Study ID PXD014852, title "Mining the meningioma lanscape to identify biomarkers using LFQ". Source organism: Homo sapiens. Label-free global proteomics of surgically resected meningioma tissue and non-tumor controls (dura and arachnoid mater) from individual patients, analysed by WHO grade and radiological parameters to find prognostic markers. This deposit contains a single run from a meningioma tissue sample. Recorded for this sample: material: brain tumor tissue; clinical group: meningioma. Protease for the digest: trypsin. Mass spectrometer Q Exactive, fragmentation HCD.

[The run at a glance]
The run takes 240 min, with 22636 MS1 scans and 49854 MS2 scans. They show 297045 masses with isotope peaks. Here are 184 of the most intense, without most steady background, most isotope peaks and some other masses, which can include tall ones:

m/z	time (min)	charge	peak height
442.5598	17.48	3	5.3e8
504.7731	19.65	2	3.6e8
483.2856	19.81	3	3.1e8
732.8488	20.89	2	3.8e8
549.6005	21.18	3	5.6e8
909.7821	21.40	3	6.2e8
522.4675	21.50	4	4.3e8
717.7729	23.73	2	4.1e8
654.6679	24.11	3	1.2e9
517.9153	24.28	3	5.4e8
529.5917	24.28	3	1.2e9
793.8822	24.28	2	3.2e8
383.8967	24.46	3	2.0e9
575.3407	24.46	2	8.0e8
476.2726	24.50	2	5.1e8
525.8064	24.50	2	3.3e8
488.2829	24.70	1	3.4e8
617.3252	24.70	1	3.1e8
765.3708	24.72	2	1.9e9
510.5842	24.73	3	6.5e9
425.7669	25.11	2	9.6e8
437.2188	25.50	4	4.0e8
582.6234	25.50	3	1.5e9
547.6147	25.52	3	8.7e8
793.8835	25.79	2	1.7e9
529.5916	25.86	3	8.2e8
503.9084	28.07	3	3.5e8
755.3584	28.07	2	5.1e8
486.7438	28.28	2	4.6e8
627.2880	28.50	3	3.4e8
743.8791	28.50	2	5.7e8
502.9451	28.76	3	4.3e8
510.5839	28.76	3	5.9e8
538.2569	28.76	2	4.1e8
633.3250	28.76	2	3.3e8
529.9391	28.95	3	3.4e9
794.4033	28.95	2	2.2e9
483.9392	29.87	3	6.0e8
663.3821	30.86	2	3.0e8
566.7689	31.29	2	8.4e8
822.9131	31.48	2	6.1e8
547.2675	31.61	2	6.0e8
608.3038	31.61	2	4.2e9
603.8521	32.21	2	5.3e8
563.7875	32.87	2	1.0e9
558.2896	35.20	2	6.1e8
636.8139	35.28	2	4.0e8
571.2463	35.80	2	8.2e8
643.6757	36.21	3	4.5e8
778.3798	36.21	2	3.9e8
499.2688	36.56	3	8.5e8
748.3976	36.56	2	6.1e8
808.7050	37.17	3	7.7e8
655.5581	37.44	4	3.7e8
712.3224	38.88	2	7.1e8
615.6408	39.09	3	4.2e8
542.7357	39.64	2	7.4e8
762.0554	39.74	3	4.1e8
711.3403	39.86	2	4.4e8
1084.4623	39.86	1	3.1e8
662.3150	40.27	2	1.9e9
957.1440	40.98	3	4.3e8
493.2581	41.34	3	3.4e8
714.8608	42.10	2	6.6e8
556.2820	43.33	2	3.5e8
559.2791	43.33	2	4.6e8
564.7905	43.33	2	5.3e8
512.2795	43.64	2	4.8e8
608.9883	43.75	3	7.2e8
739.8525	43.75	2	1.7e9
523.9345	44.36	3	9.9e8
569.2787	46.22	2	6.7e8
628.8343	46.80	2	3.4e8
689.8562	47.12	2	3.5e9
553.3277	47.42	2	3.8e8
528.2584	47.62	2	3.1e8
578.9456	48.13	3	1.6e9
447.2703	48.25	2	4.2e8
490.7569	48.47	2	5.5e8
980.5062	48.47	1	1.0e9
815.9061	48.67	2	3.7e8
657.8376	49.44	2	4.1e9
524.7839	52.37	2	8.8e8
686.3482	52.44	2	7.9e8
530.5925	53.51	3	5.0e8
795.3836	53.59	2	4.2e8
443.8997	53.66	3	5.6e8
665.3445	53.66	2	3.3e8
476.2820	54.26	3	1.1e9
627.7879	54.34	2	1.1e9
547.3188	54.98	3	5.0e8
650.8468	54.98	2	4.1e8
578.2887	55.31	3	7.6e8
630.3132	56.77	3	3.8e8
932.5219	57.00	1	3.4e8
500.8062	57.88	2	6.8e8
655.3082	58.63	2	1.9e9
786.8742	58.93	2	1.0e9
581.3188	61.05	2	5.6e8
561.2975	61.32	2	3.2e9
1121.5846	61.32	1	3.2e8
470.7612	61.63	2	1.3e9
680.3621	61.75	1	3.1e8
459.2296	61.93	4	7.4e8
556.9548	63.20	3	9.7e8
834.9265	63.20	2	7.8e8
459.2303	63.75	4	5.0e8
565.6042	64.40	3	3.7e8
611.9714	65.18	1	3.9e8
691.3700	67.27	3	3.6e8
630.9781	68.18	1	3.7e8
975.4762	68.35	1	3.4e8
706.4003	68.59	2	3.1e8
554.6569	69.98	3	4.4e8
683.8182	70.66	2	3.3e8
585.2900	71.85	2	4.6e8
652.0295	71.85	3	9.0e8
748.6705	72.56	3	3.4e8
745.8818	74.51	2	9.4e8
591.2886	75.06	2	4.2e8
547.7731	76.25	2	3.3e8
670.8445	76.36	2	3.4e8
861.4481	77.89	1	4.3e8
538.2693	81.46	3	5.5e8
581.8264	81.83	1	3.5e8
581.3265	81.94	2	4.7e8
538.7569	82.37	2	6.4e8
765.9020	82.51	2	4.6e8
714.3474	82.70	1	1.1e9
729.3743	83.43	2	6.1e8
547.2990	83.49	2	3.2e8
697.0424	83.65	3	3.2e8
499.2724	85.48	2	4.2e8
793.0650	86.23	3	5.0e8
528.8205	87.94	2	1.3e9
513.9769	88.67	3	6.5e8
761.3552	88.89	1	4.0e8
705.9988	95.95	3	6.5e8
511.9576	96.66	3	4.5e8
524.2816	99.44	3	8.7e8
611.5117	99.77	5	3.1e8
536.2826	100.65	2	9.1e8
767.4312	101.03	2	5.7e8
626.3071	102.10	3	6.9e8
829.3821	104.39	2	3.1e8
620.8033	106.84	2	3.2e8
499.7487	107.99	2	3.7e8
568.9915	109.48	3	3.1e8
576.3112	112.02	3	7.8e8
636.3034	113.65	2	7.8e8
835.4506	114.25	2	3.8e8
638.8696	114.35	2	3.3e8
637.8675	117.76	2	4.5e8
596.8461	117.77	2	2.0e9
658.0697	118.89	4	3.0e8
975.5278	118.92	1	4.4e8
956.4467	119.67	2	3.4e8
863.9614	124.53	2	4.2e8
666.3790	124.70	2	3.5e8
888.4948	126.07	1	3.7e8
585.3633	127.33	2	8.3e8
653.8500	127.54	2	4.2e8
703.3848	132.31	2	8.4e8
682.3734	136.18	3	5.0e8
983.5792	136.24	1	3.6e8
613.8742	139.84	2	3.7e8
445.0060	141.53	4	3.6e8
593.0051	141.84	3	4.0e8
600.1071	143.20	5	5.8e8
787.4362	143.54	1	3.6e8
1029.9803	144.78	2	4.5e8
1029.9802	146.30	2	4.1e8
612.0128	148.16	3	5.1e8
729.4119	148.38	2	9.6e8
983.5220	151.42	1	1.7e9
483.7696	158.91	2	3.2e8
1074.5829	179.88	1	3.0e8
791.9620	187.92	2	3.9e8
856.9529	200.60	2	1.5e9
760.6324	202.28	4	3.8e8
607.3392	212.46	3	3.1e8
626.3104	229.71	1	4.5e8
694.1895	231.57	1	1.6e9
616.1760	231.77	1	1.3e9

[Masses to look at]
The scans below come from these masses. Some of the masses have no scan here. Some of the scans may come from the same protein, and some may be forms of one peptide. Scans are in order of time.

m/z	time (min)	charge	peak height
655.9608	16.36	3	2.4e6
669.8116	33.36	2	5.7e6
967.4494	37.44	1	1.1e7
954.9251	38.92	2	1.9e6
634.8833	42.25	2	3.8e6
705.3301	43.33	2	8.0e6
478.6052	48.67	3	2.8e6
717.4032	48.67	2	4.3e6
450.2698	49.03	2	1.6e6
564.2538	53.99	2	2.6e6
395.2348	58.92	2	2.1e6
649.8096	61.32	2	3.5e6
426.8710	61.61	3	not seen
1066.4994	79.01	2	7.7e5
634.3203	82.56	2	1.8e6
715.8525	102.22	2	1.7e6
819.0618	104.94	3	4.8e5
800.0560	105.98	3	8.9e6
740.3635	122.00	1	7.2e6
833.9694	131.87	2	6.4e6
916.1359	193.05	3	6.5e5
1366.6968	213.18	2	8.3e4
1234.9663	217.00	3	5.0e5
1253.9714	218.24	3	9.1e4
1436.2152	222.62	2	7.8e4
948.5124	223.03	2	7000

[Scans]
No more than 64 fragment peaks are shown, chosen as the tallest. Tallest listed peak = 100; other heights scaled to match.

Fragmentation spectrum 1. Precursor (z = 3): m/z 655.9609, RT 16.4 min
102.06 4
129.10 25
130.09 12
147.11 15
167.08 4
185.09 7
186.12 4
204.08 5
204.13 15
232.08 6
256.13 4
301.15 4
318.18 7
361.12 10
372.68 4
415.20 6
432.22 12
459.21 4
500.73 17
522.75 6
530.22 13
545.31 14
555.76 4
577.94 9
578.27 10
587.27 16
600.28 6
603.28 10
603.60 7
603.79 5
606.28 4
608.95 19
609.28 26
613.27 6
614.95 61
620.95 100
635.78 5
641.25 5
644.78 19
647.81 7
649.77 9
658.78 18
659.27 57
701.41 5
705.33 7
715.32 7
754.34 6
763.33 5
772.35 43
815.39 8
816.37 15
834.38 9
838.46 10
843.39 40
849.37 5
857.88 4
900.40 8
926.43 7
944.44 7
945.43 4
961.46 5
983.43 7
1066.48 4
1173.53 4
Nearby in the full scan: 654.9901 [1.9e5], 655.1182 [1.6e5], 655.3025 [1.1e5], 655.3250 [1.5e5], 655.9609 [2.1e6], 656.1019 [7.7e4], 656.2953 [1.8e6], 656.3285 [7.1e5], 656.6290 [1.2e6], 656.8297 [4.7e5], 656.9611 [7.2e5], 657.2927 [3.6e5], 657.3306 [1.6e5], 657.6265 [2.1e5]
Best match: not identified

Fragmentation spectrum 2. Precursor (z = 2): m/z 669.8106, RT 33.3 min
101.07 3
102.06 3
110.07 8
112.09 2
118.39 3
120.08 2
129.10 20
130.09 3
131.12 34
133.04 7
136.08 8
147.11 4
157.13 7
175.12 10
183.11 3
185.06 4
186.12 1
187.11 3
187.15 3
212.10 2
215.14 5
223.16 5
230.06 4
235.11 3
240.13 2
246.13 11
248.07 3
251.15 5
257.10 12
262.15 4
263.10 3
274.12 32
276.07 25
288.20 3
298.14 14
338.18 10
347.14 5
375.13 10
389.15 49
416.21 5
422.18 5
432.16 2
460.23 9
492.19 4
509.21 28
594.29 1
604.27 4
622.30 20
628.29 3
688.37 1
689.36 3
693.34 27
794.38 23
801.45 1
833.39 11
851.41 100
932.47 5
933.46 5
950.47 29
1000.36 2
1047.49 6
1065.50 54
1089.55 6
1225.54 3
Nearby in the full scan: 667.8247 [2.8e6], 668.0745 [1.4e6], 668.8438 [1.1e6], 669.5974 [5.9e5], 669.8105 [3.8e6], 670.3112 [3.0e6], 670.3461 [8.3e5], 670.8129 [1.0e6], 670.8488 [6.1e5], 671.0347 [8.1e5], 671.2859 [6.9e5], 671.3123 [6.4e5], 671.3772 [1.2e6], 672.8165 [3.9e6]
Best match: LC(+57.02)DVGTAISC(+57.02)SR (almost certain, 99%)
Fragment ions:
imm. R-17 112.09
imm. C(cam) 133.04
y_1 175.12
int(SC(+57.02)-18) 230.06
a_2 246.13
int(SC(+57.02)) 248.07
y_2 262.15
b_2 274.12
int(C(+57.02)D) 276.07
int(C(+57.02)DV) 375.13
b_3 389.15
y_3 422.18
int(C(+57.02)DVG) 432.16
y_4-17 492.19
y_4 509.21
y_11-18(2+) 604.27
y_5 622.30
y_6 693.34
y_7 794.38
y_8-18 833.39
y_8 851.41
y_9-18 932.47
y_9 950.47
y_10-18 1047.49
y_10 1065.50
y_11 1225.54

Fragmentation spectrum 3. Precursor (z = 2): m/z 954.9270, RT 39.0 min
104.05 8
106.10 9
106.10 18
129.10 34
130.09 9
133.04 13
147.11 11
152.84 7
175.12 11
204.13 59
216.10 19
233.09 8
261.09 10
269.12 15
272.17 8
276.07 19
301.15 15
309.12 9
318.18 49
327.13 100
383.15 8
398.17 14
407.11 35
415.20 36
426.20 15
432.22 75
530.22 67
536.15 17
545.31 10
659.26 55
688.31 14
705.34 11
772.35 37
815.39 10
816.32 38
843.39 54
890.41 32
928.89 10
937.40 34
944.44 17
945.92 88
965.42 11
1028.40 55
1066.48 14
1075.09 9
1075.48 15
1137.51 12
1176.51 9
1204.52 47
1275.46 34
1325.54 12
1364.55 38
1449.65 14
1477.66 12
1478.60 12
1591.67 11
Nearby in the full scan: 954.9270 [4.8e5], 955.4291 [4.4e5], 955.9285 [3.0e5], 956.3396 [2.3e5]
Best match: EREDEIATMEC(+57.02)INNGK (almost certain, 99%)
Fragment ions:
imm. M 104.05
y_1-18 129.10
y_1-17 130.09
imm. C(cam) 133.04
y_1 147.11
y_2 204.13
int(TM) 233.09
int(ME) 261.09
b_2-17 269.12
y_3-17 301.15
y_3 318.18
b_3-17 398.17
b_3 415.20
y_4 432.22
b_4 530.22
y_5 545.31
b_5 659.26
y_6-17 688.31
y_6 705.34
b_6 772.35
a_7 815.39
b_7 843.39
y_15(2+) 890.41
b_8 944.44
prec-18(2+) 945.92
y_8 965.42
y_9 1066.48
b_9 1075.48
y_10 1137.51
b_10 1204.52
b_11 1364.55
a_12 1449.65
b_12 1477.66
b_13 1591.67
Likely also present: C(+57.02)DMEVSC(+57.02)PDGYTC(+57.02)C(+57.02)R (2+, m/z 955.34): y_1 175.12, b_2 276.07, b_3 407.11, b_4 536.15, y_6 816.32, y_8 1028.40, y_10 1275.46

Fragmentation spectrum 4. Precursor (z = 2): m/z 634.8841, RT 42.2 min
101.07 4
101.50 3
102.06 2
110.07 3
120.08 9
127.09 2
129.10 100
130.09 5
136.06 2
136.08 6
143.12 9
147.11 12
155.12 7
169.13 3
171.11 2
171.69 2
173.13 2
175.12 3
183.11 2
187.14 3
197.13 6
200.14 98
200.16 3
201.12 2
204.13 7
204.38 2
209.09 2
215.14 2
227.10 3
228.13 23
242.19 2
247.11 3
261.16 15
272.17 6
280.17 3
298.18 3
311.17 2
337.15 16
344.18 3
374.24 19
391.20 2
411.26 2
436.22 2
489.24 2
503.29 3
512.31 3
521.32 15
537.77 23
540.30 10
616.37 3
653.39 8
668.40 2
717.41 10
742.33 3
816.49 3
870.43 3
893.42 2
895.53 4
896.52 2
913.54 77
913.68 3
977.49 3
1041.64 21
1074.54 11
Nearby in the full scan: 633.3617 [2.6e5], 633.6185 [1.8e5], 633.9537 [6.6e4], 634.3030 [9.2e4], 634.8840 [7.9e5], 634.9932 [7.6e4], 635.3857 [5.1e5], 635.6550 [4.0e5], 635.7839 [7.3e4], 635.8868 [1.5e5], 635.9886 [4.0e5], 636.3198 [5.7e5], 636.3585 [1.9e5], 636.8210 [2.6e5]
Best match: (+57.02)-GIKPVTLELGGK (more likely than not, 70%); alternatively other (less likely, 30%)
Fragment ions:
imm. E 102.06
y_1-18 129.10
y_1-17 130.09
int(LG-28) 143.12
y_1 147.11
int(PV-28) 169.13
int(LG) 171.11
int(VT-28) 173.13
int(VT-18) 183.11
int(TL-28) 187.14
int(PV) 197.13
a_2 200.14
int(VT) 201.12
y_2 204.13
int(TL) 215.14
b_2 228.13
int(IK) 242.19
y_3 261.16
int(PVT-18) 280.17
int(PVT) 298.18
int(TLE) 344.18
y_4 374.24
int(PVTL) 411.26
y_5 503.29
y_10-18(2+) 512.31
y_10(2+) 521.32
int(PVTLE) 540.30
y_6 616.37
int(PVTLEL) 653.39
y_7 717.41
y_8 816.49
b_8 895.53
y_9-17 896.52
y_9 913.54
y_10 1041.64

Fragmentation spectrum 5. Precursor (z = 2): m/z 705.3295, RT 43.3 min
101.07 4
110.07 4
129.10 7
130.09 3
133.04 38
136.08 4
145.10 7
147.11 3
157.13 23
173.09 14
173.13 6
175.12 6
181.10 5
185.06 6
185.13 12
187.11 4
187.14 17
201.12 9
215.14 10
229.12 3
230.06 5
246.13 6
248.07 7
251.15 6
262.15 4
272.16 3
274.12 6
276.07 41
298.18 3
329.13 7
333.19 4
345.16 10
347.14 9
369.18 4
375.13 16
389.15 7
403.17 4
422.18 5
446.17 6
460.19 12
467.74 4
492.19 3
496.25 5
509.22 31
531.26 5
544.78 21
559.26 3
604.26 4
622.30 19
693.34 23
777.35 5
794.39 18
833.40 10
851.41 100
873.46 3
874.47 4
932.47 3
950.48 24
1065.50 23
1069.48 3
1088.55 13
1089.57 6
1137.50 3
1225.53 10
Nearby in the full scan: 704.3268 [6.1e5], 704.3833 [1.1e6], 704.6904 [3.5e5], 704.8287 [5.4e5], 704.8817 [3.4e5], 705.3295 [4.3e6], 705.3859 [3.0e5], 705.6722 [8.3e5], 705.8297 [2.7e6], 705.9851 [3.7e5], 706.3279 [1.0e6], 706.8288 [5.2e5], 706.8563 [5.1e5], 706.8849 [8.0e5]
Compared with scan 2, the neutral mass is about 71.04 Da heavier. Recurring here: scan 2's y_4, y_5, y_6, y_7, y_8, y_9, y_10 and y_11. Moved by the same mass: scan 2's b_2 to 345.16 (b_3 here), b_3 to 460.19 (b_4 here).
Best match: ALC(+57.02)DVGTAISC(+57.02)SR (almost certain, 99%)
Fragment ions:
imm. C(cam) 133.04
int(TA-28) 145.10
a_2 157.13
int(TA) 173.09
int(IS-28) 173.13
y_1 175.12
b_2 185.13
int(IS) 201.12
int(SC(+57.02)-18) 230.06
int(LC(+57.02)-28) 246.13
int(SC(+57.02)) 248.07
y_2 262.15
int(AIS) 272.16
int(LC(+57.02)) 274.12
int(C(+57.02)D) 276.07
b_3 345.16
int(C(+57.02)DV) 375.13
int(LC(+57.02)D) 389.15
y_3 422.18
b_4 460.19
y_4-17 492.19
y_4 509.22
a_5 531.26
b_5 559.26
y_11-18(2+) 604.26
y_5 622.30
y_6 693.34
y_7-17 777.35
y_7 794.39
y_8-18 833.40
y_8 851.41
y_9-18 932.47
y_9 950.48
y_10 1065.50
y_11 1225.53

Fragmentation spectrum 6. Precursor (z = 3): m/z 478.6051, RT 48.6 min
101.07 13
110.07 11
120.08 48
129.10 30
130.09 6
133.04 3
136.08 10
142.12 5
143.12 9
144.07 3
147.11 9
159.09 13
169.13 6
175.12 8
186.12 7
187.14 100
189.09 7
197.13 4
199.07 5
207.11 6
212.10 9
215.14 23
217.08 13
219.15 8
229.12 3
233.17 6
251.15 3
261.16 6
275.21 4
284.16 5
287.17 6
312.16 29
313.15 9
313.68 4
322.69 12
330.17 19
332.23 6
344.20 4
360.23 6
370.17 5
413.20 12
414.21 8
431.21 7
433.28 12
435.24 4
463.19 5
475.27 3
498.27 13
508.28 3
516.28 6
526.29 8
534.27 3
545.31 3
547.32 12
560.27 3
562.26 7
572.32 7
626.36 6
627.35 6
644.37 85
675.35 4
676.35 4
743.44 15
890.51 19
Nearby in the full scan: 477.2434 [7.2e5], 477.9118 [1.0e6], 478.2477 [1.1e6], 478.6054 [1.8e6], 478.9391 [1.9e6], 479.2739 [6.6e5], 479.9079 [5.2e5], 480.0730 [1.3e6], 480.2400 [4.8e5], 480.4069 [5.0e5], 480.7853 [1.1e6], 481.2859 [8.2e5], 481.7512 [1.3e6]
Best match: TLDTIFVPNTGKK (almost certain, 99%)
Fragment ions:
imm. F 120.08
y_1-18 129.10
y_1-17 130.09
y_1 147.11
int(GK) 186.12
a_2 187.14
int(DT-28) 189.09
b_2-18 197.13
int(DT-18) 199.07
int(PN) 212.10
b_2 215.14
int(DT) 217.08
int(LD) 229.12
int(IF-28) 233.17
int(IF) 261.16
y_2 275.21
int(TGK) 287.17
b_3-18 312.16
int(PNT) 313.15
y_6-18(2+) 313.68
y_6(2+) 322.69
b_3 330.17
y_3 332.23
int(FVP) 344.20
int(PNTG) 370.17
b_4-18 413.20
b_4 431.21
y_4 433.28
int(PNTGK) 498.27
b_5-18 526.29
y_5 547.32
y_6-18 626.36
y_6-17 627.35
y_6 644.37
y_7 743.44
y_8 890.51

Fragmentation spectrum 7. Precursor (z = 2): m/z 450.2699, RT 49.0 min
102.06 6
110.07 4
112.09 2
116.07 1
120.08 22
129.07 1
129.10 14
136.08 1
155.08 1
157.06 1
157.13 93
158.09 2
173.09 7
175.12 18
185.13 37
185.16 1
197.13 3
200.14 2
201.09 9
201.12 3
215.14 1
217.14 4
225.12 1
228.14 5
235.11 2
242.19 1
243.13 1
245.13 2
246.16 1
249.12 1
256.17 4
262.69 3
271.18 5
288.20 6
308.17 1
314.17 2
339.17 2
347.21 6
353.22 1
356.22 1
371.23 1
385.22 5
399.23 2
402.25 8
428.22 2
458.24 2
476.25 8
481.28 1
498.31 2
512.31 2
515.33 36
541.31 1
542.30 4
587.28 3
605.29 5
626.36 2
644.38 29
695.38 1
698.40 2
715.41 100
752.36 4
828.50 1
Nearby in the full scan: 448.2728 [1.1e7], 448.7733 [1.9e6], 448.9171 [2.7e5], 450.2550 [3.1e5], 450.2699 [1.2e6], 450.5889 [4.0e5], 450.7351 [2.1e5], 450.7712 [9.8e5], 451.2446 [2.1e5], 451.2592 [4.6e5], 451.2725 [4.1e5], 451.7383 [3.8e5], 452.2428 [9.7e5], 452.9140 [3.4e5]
Best match: ALAELNLR (almost certain, 99%)
Fragment ions:
imm. E 102.06
imm. R-17 112.09
a_2 157.13
y_1-17 158.09
int(AE-28) 173.09
y_1 175.12
b_2 185.13
int(LN-28) 200.14
int(AE) 201.09
int(EL-28) 215.14
int(EL-18) 225.12
int(LN) 228.14
int(EL) 243.13
b_3 256.17
y_2-17 271.18
y_2 288.20
int(LAE) 314.17
y_3-17 385.22
y_3 402.25
int(AELN) 428.22
y_4-17 498.31
y_4 515.33
y_5-18 626.36
y_5 644.38
y_6 715.41
y_7 828.50

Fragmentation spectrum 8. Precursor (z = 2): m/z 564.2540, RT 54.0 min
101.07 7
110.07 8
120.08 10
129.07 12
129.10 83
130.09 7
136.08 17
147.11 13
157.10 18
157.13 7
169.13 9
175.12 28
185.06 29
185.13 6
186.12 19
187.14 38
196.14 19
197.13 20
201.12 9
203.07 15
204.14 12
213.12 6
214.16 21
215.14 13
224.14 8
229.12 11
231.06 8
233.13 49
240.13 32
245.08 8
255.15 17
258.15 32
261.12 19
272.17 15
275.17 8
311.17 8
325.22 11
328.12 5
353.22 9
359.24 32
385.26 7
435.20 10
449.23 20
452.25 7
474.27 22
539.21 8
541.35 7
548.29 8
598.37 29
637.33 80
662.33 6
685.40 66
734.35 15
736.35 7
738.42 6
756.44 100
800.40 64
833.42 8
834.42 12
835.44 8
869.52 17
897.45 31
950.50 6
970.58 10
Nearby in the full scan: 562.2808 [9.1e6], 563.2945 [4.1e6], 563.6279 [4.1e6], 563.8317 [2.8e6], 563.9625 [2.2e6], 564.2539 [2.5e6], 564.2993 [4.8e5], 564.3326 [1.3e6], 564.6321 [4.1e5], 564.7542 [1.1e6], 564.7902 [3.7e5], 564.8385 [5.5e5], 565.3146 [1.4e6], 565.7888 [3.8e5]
Best match: DDPYYDIAR (almost certain, 99%)
Fragment ions:
imm. Y 136.08
y_1 175.12
a_2 203.07
b_2 231.06
b_3 328.12
y_3 359.24
y_7(2+) 449.23
y_4 474.27
int(DPYY) 539.21
y_5 637.33
y_6 800.40
y_7 897.45

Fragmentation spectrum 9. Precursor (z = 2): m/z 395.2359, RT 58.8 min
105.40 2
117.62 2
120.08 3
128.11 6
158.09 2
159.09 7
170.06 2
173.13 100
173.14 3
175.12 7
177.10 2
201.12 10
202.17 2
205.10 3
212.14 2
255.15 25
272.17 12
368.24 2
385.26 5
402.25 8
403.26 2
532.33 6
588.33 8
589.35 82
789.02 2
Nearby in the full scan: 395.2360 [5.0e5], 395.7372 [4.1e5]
Best match: SLGFLPR (almost certain, 99%)
Fragment ions:
imm. F 120.08
y_1-17 158.09
a_2 173.13
y_1 175.12
int(GF-28) 177.10
b_2 201.12
int(GF) 205.10
y_2-17 255.15
y_2 272.17
y_3-17 368.24
y_3 385.26
y_4 532.33
y_5 589.35

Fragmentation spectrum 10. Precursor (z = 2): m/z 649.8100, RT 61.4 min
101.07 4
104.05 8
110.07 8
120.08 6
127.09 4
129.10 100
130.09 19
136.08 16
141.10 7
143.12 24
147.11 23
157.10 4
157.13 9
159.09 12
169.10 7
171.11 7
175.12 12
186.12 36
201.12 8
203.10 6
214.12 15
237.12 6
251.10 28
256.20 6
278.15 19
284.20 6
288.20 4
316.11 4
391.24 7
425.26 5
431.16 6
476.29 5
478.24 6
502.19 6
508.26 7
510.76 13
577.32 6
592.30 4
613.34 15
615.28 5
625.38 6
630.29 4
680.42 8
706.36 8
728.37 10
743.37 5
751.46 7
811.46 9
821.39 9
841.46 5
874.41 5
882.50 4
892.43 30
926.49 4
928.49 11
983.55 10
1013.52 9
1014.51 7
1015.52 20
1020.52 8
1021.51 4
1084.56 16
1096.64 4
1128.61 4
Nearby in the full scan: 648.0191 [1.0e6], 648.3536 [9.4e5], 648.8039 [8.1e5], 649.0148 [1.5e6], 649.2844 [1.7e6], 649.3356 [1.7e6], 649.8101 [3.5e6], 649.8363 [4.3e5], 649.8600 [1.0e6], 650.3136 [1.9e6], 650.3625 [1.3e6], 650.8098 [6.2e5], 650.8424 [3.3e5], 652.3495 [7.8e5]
Best match: DYKADEWLMK (almost certain, 99%)
Fragment ions:
imm. M 104.05
y_1-18 129.10
y_1-17 130.09
imm. Y 136.08
y_1 147.11
imm. W 159.09
a_2 251.10
y_2 278.15
int(ADE) 316.11
y_3 391.24
int(DEW) 431.16
b_4 478.24
y_8(2+) 510.76
y_4 577.32
y_9(2+) 592.30
y_5 706.36
y_6 821.39
y_7-18 874.41
y_7 892.43
y_8 1020.52

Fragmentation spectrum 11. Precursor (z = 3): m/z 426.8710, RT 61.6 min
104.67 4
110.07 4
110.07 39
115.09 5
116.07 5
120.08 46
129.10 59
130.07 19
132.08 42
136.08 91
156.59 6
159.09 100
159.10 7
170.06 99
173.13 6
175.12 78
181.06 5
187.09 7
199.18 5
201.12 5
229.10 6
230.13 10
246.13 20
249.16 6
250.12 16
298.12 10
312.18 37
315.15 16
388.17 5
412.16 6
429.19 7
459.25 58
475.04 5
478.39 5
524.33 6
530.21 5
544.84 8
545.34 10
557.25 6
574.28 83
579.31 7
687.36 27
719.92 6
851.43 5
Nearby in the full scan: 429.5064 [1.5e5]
Best match: WQNYLDFHR (almost certain, 99%)
Fragment ions:
imm. H 110.07
imm. F 120.08
imm. Y 136.08
y_2(2+) 156.59
imm. W 159.09
y_1 175.12
y_3(2+) 230.13
b_2-17 298.12
y_2 312.18
b_2 315.15
b_3-17 412.16
b_3 429.19
y_3 459.25
y_4-17 557.25
y_4 574.28
y_5 687.36

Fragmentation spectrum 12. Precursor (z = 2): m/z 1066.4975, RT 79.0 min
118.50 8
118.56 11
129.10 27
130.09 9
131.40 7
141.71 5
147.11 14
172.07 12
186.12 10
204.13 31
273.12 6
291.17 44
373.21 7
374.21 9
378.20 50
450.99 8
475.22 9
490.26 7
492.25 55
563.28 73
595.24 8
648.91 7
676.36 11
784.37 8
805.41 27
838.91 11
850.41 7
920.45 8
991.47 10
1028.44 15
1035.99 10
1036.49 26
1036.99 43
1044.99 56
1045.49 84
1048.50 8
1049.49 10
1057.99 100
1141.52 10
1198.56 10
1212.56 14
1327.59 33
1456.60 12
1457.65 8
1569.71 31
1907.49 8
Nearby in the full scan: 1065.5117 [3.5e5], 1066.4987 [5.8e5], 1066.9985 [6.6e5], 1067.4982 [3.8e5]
Best match: (+43.01)-QAQQERDELADEIANSSGK (more likely than not, 80%); alternatively other (less likely, 20%)
Fragment ions:
y_1-18 129.10
y_1-17 130.09
y_1 147.11
b_1 172.07
y_2-18 186.12
y_2 204.13
int(ANS) 273.12
y_3 291.17
y_4 378.20
y_5-17 475.22
y_5 492.25
y_6 563.28
y_7 676.36
b_6 784.37
y_8 805.41
y_9 920.45
y_10 991.47
b_8 1028.44
prec-17(2+) 1057.99
b_9 1141.52
b_10 1212.56
b_11 1327.59
b_12 1456.60
b_13 1569.71

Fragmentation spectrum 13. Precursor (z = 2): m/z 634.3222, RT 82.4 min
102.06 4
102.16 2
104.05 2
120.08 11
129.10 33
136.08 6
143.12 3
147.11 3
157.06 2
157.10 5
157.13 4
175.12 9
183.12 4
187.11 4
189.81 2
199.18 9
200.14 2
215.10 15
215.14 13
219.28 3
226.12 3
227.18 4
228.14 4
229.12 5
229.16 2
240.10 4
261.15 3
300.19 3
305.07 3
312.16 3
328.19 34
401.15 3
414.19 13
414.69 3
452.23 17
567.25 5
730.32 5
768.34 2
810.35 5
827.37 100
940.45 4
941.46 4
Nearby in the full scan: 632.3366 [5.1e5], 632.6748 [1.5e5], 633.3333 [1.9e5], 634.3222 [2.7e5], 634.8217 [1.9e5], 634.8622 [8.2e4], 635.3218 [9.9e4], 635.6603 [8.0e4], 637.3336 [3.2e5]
Best match: VDILPYDYNR (almost certain, 99%)
Fragment ions:
imm. Y 136.08
y_1 175.12
a_2 187.11
int(IL-28) 199.18
b_2 215.10
int(IL) 227.18
int(DI) 229.12
a_3 300.19
b_3 328.19
y_6(2+) 414.19
y_3 452.23
y_4 567.25
y_5 730.32
y_6-17 810.35
y_6 827.37
y_7 940.45
y_7 isotope 941.46

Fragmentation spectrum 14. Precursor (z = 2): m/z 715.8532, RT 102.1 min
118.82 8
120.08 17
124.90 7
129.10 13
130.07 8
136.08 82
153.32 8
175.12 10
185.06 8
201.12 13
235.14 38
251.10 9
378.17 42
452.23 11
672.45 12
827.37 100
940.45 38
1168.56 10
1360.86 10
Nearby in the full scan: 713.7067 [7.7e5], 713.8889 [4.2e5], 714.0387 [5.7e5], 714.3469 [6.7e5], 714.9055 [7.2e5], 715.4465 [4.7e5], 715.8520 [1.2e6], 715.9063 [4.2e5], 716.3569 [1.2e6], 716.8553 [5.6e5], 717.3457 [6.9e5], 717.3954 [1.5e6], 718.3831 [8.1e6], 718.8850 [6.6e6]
Against scan 13, this peptide measures about 163.06 Da heavier. Recurring here: scan 13's y_1, y_3, y_6 and y_7. Shifted by that mass: scan 13's b_2 to 378.17 (b_3 here).
Best match: YVDILPYDYNR (almost certain, 99%)
Fragment ions:
imm. Y 136.08
y_1 175.12
a_2 235.14
b_3 378.17
y_3 452.23
y_6 827.37
y_7 940.45
y_9 1168.56

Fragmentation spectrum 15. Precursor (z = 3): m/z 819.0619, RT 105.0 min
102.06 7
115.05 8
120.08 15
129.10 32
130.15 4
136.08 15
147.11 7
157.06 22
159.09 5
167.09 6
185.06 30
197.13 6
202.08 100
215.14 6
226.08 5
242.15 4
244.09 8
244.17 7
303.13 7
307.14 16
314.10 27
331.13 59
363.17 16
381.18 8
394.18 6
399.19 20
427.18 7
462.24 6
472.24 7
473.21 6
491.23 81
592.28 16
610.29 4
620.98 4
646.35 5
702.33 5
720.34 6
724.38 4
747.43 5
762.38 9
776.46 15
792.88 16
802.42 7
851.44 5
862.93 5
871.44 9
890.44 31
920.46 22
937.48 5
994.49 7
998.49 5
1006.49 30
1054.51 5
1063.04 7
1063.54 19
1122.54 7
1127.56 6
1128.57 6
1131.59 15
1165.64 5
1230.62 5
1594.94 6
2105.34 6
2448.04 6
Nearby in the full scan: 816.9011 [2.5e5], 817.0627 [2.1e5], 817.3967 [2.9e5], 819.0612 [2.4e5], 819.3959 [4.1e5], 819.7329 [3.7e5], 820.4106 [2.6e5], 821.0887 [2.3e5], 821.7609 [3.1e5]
Best match: SNELGDVGVH(+57.02)C(+57.02)VLQGLQTPSC(+57.02)K (more likely than not, 75%); alternatively other (less likely, 25%)
Fragment ions:
imm. E 102.06
y_1-18 129.10
y_1 147.11
b_2-17 185.06
b_2 202.08
int(NE-18) 226.08
int(LQ) 242.15
int(NE) 244.09
a_3 303.13
y_2 307.14
b_3-17 314.10
b_3 331.13
y_3 394.18
b_4-17 427.18
y_4-18 473.21
y_4 491.23
y_5 592.28
y_6-18 702.33
y_6 720.34
y_13(2+) 792.88
y_8 890.44
y_16(2+) 920.46
y_18(2+) 1006.49
y_19-17(2+) 1054.51
y_19(2+) 1063.04
y_20(2+) 1127.56
y_10 1131.59

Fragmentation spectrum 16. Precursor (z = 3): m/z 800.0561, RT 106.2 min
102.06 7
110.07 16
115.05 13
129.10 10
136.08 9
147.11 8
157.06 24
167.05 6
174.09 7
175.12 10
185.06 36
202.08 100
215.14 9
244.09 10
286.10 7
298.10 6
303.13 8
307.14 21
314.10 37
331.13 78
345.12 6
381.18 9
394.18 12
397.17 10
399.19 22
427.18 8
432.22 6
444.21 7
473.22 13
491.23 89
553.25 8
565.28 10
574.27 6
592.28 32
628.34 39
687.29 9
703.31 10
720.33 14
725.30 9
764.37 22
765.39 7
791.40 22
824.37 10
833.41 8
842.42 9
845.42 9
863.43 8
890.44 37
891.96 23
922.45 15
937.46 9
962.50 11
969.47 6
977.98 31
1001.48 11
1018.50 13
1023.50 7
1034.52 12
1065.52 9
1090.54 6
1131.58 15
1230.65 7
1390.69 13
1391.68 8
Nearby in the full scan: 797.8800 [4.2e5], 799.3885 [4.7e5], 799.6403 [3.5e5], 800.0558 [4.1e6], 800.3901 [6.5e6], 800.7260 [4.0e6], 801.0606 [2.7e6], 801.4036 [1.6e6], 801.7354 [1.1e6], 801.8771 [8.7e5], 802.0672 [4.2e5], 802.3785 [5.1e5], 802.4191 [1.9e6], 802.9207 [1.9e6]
Best match: SNELGDVGVHC(+57.02)VLQGLQTPSC(+57.02)K (almost certain, 99%)
Fragment ions:
imm. E 102.06
imm. H 110.07
y_1-18 129.10
y_1 147.11
a_2 174.09
b_2-17 185.06
b_2 202.08
int(NE) 244.09
int(HC(+57.02)) 298.10
a_3 303.13
y_2 307.14
b_3-17 314.10
b_3 331.13
int(PSC(+57.02)) 345.12
y_3 394.18
b_4-17 427.18
b_4 444.21
y_4-18 473.22
y_4 491.23
y_5-18 574.27
y_5 592.28
y_6-17 703.31
y_6 720.33
y_13(2+) 764.37
y_7 833.41
y_15(2+) 842.42
y_8 890.44
y_16(2+) 891.96
y_18-17(2+) 969.47
y_18(2+) 977.98
y_9-17 1001.48
y_9 1018.50
y_19(2+) 1034.52
y_20-17(2+) 1090.54
y_10 1131.58
y_11 1230.65
y_12 1390.69

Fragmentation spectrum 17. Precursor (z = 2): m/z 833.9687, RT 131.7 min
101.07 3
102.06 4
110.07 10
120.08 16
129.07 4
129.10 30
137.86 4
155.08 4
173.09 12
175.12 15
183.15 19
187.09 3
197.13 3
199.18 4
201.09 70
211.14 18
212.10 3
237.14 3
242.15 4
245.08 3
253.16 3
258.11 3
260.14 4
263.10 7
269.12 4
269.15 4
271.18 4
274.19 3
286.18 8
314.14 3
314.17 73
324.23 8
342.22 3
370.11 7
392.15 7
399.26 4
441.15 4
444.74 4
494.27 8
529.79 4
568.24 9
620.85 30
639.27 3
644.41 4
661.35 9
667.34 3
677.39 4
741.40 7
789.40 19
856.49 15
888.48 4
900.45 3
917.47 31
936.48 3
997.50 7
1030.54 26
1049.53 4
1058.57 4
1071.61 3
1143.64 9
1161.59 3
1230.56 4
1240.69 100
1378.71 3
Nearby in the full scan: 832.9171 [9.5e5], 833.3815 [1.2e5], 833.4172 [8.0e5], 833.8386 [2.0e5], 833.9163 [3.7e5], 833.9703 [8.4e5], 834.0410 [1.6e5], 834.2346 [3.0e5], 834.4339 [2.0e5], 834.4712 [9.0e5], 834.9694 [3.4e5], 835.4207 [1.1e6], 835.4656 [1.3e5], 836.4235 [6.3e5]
Best match: AELLPLLQQC(+57.02)QVVR (almost certain, 99%)
Fragment ions:
imm. Q 101.07
imm. E 102.06
a_2 173.09
y_1 175.12
int(LP-28) 183.15
b_2 201.09
int(LP) 211.14
int(LQ) 242.15
y_2 274.19
a_3 286.18
b_3 314.17
int(LLP) 324.23
y_10(2+) 620.85
y_5 661.35
y_11(2+) 677.39
y_6 789.40
y_7-17 900.45
y_7 917.47
y_8 1030.54
y_9 1143.64
y_10 1240.69

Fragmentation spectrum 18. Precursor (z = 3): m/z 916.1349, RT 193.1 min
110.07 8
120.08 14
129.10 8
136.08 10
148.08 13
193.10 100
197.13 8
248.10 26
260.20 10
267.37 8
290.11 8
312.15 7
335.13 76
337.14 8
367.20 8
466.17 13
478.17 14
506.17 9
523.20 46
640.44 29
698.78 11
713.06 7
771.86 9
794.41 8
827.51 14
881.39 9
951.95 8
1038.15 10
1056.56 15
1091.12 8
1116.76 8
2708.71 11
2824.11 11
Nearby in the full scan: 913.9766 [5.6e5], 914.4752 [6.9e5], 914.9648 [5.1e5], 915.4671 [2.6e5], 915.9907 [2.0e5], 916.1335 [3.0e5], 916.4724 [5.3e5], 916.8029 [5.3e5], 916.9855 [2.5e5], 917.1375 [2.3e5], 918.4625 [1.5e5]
Best match: (+57.02)-YNMGLPVDFDQYNELHLPAVILK (about even, 40%); alternatively other (about even, 60%)
Fragment ions:
imm. H 110.07
imm. F 120.08
y_1-18 129.10
imm. Y 136.08
a_1 193.10
y_2 260.20
int(PVD) 312.15
b_2 335.13
b_3 466.17
b_4-17 506.17
b_4 523.20
y_6 640.44

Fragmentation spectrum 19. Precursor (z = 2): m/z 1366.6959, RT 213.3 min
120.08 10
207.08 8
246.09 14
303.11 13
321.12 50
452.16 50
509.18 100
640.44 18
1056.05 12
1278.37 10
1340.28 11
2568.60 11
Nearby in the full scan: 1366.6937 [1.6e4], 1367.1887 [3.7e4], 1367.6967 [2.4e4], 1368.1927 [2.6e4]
Best match: (+43.01)-YNMGLPVDFDQYNELHLPAVILK (about even, 40%); alternatively other (about even, 60%)
Fragment ions:
imm. F 120.08
b_1 207.08
int(NM) 246.09
int(NMG) 303.11
b_2 321.12
b_3 452.16
b_4 509.18
y_6 640.44

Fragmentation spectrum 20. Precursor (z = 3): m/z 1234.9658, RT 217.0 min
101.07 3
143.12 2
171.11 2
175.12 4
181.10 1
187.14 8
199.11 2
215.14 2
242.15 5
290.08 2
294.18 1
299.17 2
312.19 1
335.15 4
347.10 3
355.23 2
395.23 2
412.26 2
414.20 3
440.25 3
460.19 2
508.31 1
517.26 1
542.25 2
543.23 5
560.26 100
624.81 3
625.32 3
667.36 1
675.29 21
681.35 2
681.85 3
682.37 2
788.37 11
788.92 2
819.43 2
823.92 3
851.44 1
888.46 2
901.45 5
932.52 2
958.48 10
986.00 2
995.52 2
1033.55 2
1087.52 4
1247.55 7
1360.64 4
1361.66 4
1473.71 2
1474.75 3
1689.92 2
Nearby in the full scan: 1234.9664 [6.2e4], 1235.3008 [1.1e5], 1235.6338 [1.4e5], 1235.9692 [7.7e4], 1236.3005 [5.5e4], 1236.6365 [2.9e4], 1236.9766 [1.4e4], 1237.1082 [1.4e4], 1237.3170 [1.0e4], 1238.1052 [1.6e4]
Best match: TLPTLQELHLSDNLLGDAGLQLLC(+57.02)EGLLDPQC(+57.02)R (highly likely, 90%)
Fragment ions:
imm. Q 101.07
int(LG-28) 143.12
int(LG) 171.11
y_1 175.12
int(PT-18) 181.10
a_2 187.14
int(PT) 199.11
b_2 215.14
int(LQ) 242.15
int(C(+57.02)E) 290.08
b_3-18 294.18
int(GLQ) 299.17
b_3 312.19
y_2 335.15
int(C(+57.02)EG) 347.10
int(LQL) 355.23
b_4-18 395.23
int(GLQL) 412.26
int(LC(+57.02)EG) 460.19
b_5-18 508.31
y_4-18 542.25
y_4-17 543.23
y_4 560.26
y_5 675.29
int(PTLQEL) 682.37
y_6 788.37
y_7 901.45
y_8 958.48
b_19-18(2+) 986.00
y_9 1087.52
y_10 1247.55
y_11 1360.64
y_12 1473.71

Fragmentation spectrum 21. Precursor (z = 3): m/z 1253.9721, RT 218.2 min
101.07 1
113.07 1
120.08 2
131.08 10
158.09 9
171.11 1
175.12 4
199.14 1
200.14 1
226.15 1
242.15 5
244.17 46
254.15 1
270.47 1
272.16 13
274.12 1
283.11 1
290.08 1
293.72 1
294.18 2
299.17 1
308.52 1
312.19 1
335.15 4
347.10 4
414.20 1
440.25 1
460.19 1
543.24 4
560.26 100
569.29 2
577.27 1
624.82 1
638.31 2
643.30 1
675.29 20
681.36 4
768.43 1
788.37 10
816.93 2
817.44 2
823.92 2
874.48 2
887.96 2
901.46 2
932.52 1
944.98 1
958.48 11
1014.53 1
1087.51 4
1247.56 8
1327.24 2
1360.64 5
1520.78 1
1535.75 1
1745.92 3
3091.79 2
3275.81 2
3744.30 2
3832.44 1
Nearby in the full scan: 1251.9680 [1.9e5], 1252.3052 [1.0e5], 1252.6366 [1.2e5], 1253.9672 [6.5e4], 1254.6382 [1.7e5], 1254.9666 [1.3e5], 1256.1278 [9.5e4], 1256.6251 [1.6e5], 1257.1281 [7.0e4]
Best match: (+57.02)-TLPTLQELHLSDNLLGDAGLQLLC(+57.02)EGLLDPQC(+57.02)R (less likely, 30%); alternatively other (more likely than not, 70%)
Fragment ions:
imm. Q 101.07
a_1 131.08
y_1-17 158.09
int(LG) 171.11
y_1 175.12
int(LQ) 242.15
a_2 244.17
b_2-18 254.15
b_2 272.16
int(LC(+57.02)) 274.12
int(C(+57.02)E) 290.08
int(LPT-18) 294.18
int(GLQ) 299.17
int(LPT) 312.19
y_2 335.15
int(C(+57.02)EG) 347.10
int(PTLQ) 440.25
int(LC(+57.02)EG) 460.19
y_4-17 543.24
y_4 560.26
int(PTLQE) 569.29
y_5 675.29
y_6 788.37
b_14(2+) 816.93
y_7 901.46
y_8 958.48
b_19-18(2+) 1014.53
y_9 1087.51
y_10 1247.56
y_11 1360.64
b_15 1745.92

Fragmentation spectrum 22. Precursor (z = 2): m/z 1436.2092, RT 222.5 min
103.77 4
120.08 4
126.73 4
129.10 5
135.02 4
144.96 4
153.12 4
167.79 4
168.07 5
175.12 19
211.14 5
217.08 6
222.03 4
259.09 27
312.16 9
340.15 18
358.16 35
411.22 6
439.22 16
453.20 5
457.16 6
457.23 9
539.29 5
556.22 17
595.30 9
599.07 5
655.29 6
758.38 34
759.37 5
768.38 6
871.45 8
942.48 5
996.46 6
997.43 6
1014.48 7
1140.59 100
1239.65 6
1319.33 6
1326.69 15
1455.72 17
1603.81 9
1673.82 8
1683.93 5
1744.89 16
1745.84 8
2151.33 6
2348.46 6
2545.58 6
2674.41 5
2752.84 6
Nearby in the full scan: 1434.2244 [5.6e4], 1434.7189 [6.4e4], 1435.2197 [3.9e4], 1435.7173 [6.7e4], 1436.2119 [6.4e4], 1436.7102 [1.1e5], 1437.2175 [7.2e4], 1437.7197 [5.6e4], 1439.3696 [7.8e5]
Best match: EEVVSELGNGIAAFESVPTAIYC(+57.02)FLR (almost certain, 99%)
Fragment ions:
imm. F 120.08
y_1 175.12
int(SE) 217.08
b_2 259.09
b_3-18 340.15
b_3 358.16
b_4-18 439.22
b_4 457.23
y_4 595.30
b_6-18 655.29
y_5 758.38
b_7-18 768.38
y_6 871.45
y_7 942.48
b_10-18 996.46
b_10-17 997.43
b_10 1014.48
y_9 1140.59
y_10 1239.65
y_11 1326.69
y_12 1455.72
y_14 1673.82
y_15 1744.89

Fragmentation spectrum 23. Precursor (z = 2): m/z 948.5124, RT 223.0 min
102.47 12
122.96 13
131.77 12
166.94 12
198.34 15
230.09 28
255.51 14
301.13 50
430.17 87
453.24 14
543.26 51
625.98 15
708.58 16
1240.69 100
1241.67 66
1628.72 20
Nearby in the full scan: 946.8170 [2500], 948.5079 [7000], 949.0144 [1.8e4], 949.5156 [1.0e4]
Best match: (+43.01)-WAELLPLLQQC(+57.02)QVVR (about even, 40%); alternatively other (about even, 60%)
Fragment ions:
b_1 230.09
b_2 301.13
b_3 430.17
b_4 543.26
y_10 1240.69

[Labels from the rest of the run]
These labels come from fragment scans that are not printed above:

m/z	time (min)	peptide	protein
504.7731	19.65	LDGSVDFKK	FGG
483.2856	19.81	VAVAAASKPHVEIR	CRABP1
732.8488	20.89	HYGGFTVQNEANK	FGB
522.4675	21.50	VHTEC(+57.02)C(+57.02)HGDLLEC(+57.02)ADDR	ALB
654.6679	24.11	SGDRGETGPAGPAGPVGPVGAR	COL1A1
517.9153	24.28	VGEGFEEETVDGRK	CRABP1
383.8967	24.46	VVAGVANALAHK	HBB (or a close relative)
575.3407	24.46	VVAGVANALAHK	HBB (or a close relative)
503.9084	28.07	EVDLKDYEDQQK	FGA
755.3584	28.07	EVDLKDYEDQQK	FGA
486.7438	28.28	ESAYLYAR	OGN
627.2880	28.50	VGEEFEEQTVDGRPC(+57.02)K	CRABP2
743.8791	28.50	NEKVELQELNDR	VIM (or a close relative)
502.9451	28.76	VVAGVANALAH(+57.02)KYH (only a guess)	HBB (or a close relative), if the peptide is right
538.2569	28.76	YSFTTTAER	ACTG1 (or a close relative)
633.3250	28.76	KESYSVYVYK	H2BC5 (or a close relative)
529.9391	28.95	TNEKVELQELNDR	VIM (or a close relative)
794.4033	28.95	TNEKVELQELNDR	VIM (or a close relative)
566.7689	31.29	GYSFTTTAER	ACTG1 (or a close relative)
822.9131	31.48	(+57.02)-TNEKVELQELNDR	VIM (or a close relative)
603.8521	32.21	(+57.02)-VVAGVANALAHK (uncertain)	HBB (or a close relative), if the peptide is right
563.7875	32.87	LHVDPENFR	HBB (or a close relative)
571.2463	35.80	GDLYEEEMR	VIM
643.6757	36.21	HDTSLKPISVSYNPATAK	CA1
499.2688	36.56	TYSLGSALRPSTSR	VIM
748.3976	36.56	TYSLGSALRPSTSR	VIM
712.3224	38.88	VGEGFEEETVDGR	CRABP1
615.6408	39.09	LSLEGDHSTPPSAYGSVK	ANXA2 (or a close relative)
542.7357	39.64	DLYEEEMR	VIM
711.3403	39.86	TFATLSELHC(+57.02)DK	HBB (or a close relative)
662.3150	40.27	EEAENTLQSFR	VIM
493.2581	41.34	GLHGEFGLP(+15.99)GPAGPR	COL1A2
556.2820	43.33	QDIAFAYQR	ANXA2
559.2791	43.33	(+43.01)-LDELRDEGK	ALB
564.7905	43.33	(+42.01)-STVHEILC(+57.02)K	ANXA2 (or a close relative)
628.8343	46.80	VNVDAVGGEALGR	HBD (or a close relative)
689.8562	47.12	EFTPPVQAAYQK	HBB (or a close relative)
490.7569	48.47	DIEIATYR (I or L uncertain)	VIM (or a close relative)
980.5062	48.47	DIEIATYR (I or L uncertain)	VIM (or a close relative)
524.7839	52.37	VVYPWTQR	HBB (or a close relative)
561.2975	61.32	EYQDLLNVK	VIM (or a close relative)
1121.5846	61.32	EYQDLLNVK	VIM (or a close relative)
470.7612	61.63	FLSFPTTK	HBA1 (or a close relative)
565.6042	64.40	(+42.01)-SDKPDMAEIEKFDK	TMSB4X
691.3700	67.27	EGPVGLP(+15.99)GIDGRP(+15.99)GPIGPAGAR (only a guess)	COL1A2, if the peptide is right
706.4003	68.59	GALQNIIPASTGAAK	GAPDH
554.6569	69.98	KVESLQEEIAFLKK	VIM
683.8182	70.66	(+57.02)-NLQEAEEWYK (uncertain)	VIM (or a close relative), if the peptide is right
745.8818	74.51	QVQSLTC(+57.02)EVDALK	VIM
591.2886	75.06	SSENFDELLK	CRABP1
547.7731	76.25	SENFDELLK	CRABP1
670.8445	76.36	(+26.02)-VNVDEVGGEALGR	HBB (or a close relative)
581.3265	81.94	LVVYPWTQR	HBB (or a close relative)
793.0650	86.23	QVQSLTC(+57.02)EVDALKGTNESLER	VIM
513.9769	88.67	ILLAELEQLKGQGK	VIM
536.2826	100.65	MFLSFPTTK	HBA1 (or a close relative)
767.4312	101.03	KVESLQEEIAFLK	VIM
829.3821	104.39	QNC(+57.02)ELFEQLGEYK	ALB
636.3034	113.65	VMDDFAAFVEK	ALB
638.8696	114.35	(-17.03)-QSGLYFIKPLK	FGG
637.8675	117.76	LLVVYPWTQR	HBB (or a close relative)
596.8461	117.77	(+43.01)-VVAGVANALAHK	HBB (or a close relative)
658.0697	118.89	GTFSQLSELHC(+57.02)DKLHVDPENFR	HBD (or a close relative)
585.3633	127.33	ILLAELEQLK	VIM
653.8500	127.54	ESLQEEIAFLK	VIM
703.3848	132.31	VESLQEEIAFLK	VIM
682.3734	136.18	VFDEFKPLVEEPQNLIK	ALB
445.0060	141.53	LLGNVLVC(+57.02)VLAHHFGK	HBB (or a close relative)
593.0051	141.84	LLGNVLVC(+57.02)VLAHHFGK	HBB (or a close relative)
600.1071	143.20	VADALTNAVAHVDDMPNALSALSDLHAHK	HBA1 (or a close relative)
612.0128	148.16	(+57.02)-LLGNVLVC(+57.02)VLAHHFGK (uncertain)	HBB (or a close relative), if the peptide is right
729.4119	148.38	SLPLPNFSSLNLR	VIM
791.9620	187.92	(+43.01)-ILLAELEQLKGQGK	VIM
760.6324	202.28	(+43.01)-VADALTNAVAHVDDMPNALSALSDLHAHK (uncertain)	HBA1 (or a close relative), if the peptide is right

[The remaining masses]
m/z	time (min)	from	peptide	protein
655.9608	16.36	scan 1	unknown	-
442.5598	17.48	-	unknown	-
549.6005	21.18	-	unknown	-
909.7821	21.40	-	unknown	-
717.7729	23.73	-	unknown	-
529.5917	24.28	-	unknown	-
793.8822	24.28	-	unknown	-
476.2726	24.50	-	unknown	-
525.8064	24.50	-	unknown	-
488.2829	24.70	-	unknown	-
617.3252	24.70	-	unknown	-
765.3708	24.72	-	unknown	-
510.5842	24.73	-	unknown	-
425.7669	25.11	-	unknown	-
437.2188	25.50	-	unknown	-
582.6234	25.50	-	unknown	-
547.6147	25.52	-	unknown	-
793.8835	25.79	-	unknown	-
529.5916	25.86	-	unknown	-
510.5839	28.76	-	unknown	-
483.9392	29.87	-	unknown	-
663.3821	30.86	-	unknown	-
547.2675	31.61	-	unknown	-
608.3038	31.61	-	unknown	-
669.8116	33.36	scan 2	LC(+57.02)DVGTAISC(+57.02)SR	VKORC1
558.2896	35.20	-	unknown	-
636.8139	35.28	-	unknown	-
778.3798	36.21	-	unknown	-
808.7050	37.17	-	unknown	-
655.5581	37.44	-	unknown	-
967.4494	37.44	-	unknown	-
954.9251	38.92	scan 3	EREDEIATMEC(+57.02)INNGK	ALDH9A1
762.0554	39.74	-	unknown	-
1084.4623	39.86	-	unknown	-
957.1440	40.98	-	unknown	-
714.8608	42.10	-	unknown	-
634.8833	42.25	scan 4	(+57.02)-GIKPVTLELGGK (uncertain)	ALDH9A1, if the peptide is right
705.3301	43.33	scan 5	ALC(+57.02)DVGTAISC(+57.02)SR	VKORC1
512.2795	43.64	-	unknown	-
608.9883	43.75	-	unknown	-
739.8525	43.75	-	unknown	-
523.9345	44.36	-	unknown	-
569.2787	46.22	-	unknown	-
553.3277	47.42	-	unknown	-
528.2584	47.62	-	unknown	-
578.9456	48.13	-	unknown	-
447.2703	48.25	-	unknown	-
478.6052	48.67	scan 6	TLDTIFVPNTGKK	VDAC3
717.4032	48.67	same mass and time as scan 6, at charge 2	TLDTIFVPNTGKK	VDAC3
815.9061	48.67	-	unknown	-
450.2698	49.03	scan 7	ALAELNLR	RNH1
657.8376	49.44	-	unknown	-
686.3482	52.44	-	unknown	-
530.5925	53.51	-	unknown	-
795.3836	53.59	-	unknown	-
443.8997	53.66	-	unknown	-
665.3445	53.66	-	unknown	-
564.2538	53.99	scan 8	DDPYYDIAR	ARHGAP1
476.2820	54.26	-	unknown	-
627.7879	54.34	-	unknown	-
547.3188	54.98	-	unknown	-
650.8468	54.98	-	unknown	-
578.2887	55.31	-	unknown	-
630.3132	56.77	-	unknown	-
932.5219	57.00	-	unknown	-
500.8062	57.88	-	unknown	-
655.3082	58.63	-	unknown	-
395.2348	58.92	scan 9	SLGFLPR	RPL3
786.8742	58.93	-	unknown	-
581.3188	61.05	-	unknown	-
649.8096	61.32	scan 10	DYKADEWLMK	MYH9 (or a close relative)
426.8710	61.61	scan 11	WQNYLDFHR	COX6B1
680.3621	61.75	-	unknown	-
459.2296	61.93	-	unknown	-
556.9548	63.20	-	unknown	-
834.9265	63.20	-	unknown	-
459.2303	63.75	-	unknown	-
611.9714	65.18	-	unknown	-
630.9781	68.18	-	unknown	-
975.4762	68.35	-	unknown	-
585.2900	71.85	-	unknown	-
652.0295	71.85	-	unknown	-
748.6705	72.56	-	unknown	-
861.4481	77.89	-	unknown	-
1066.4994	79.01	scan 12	(+43.01)-QAQQERDELADEIANSSGK (uncertain)	MYH9, if the peptide is right
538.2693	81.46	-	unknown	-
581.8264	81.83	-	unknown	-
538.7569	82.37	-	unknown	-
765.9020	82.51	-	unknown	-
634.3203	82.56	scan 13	VDILPYDYNR	PTPRC
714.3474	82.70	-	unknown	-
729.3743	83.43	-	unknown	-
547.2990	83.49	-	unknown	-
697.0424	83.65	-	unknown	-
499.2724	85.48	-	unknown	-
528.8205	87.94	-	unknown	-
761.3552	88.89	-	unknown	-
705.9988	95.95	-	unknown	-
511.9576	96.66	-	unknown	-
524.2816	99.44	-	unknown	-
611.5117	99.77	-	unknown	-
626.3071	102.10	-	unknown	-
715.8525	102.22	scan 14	YVDILPYDYNR	PTPRC
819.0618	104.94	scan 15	SNELGDVGVH(+57.02)C(+57.02)VLQGLQTPSC(+57.02)K (uncertain)	RNH1, if the peptide is right
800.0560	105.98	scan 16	SNELGDVGVHC(+57.02)VLQGLQTPSC(+57.02)K	RNH1
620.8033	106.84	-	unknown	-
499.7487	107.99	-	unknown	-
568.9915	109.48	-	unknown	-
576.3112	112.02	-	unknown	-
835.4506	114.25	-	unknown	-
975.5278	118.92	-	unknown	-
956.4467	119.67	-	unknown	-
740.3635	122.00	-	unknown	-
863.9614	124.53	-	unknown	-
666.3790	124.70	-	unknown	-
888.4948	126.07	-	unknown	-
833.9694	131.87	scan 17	AELLPLLQQC(+57.02)QVVR	RNH1
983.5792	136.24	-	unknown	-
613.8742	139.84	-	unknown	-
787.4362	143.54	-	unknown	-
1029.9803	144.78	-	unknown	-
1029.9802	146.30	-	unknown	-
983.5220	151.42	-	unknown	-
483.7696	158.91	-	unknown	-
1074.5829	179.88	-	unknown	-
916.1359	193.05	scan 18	(+57.02)-YNMGLPVDFDQYNELHLPAVILK (only a guess)	ARHGAP1, if the peptide is right
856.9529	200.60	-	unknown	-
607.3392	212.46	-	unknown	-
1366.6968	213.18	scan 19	(+43.01)-YNMGLPVDFDQYNELHLPAVILK (only a guess)	ARHGAP1, if the peptide is right
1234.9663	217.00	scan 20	TLPTLQELHLSDNLLGDAGLQLLC(+57.02)EGLLDPQC(+57.02)R	RNH1
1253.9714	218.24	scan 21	(+57.02)-TLPTLQELHLSDNLLGDAGLQLLC(+57.02)EGLLDPQC(+57.02)R (only a guess)	RNH1, if the peptide is right
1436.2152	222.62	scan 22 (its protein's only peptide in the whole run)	EEVVSELGNGIAAFESVPTAIYC(+57.02)FLR	ADPRS (rests on one peptide)
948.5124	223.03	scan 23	(+43.01)-WAELLPLLQQC(+57.02)QVVR (only a guess)	RNH1, if the peptide is right
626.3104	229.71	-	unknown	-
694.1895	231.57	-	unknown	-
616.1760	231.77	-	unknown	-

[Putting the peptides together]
- Scans 2 and 5: 2 peptides of Vitamin K epoxide reductase complex subunit 1 (VKORC1, Q9BQB6). These scans cover residues 41-53 of its 163 residues.
- Scans 7, 16, 17 and 20: 4 peptides of Ribonuclease inhibitor (RNH1, P13489). These scans cover residues 21-34, 57-86 and 111-143 of its 461 residues. Scans 15, 21 and 23 may belong here too.
- Scans 13 and 14: 2 peptides of Receptor-type tyrosine-protein phosphatase C (PTPRC, P08575). These scans cover residues 683-693 of its 1306 residues.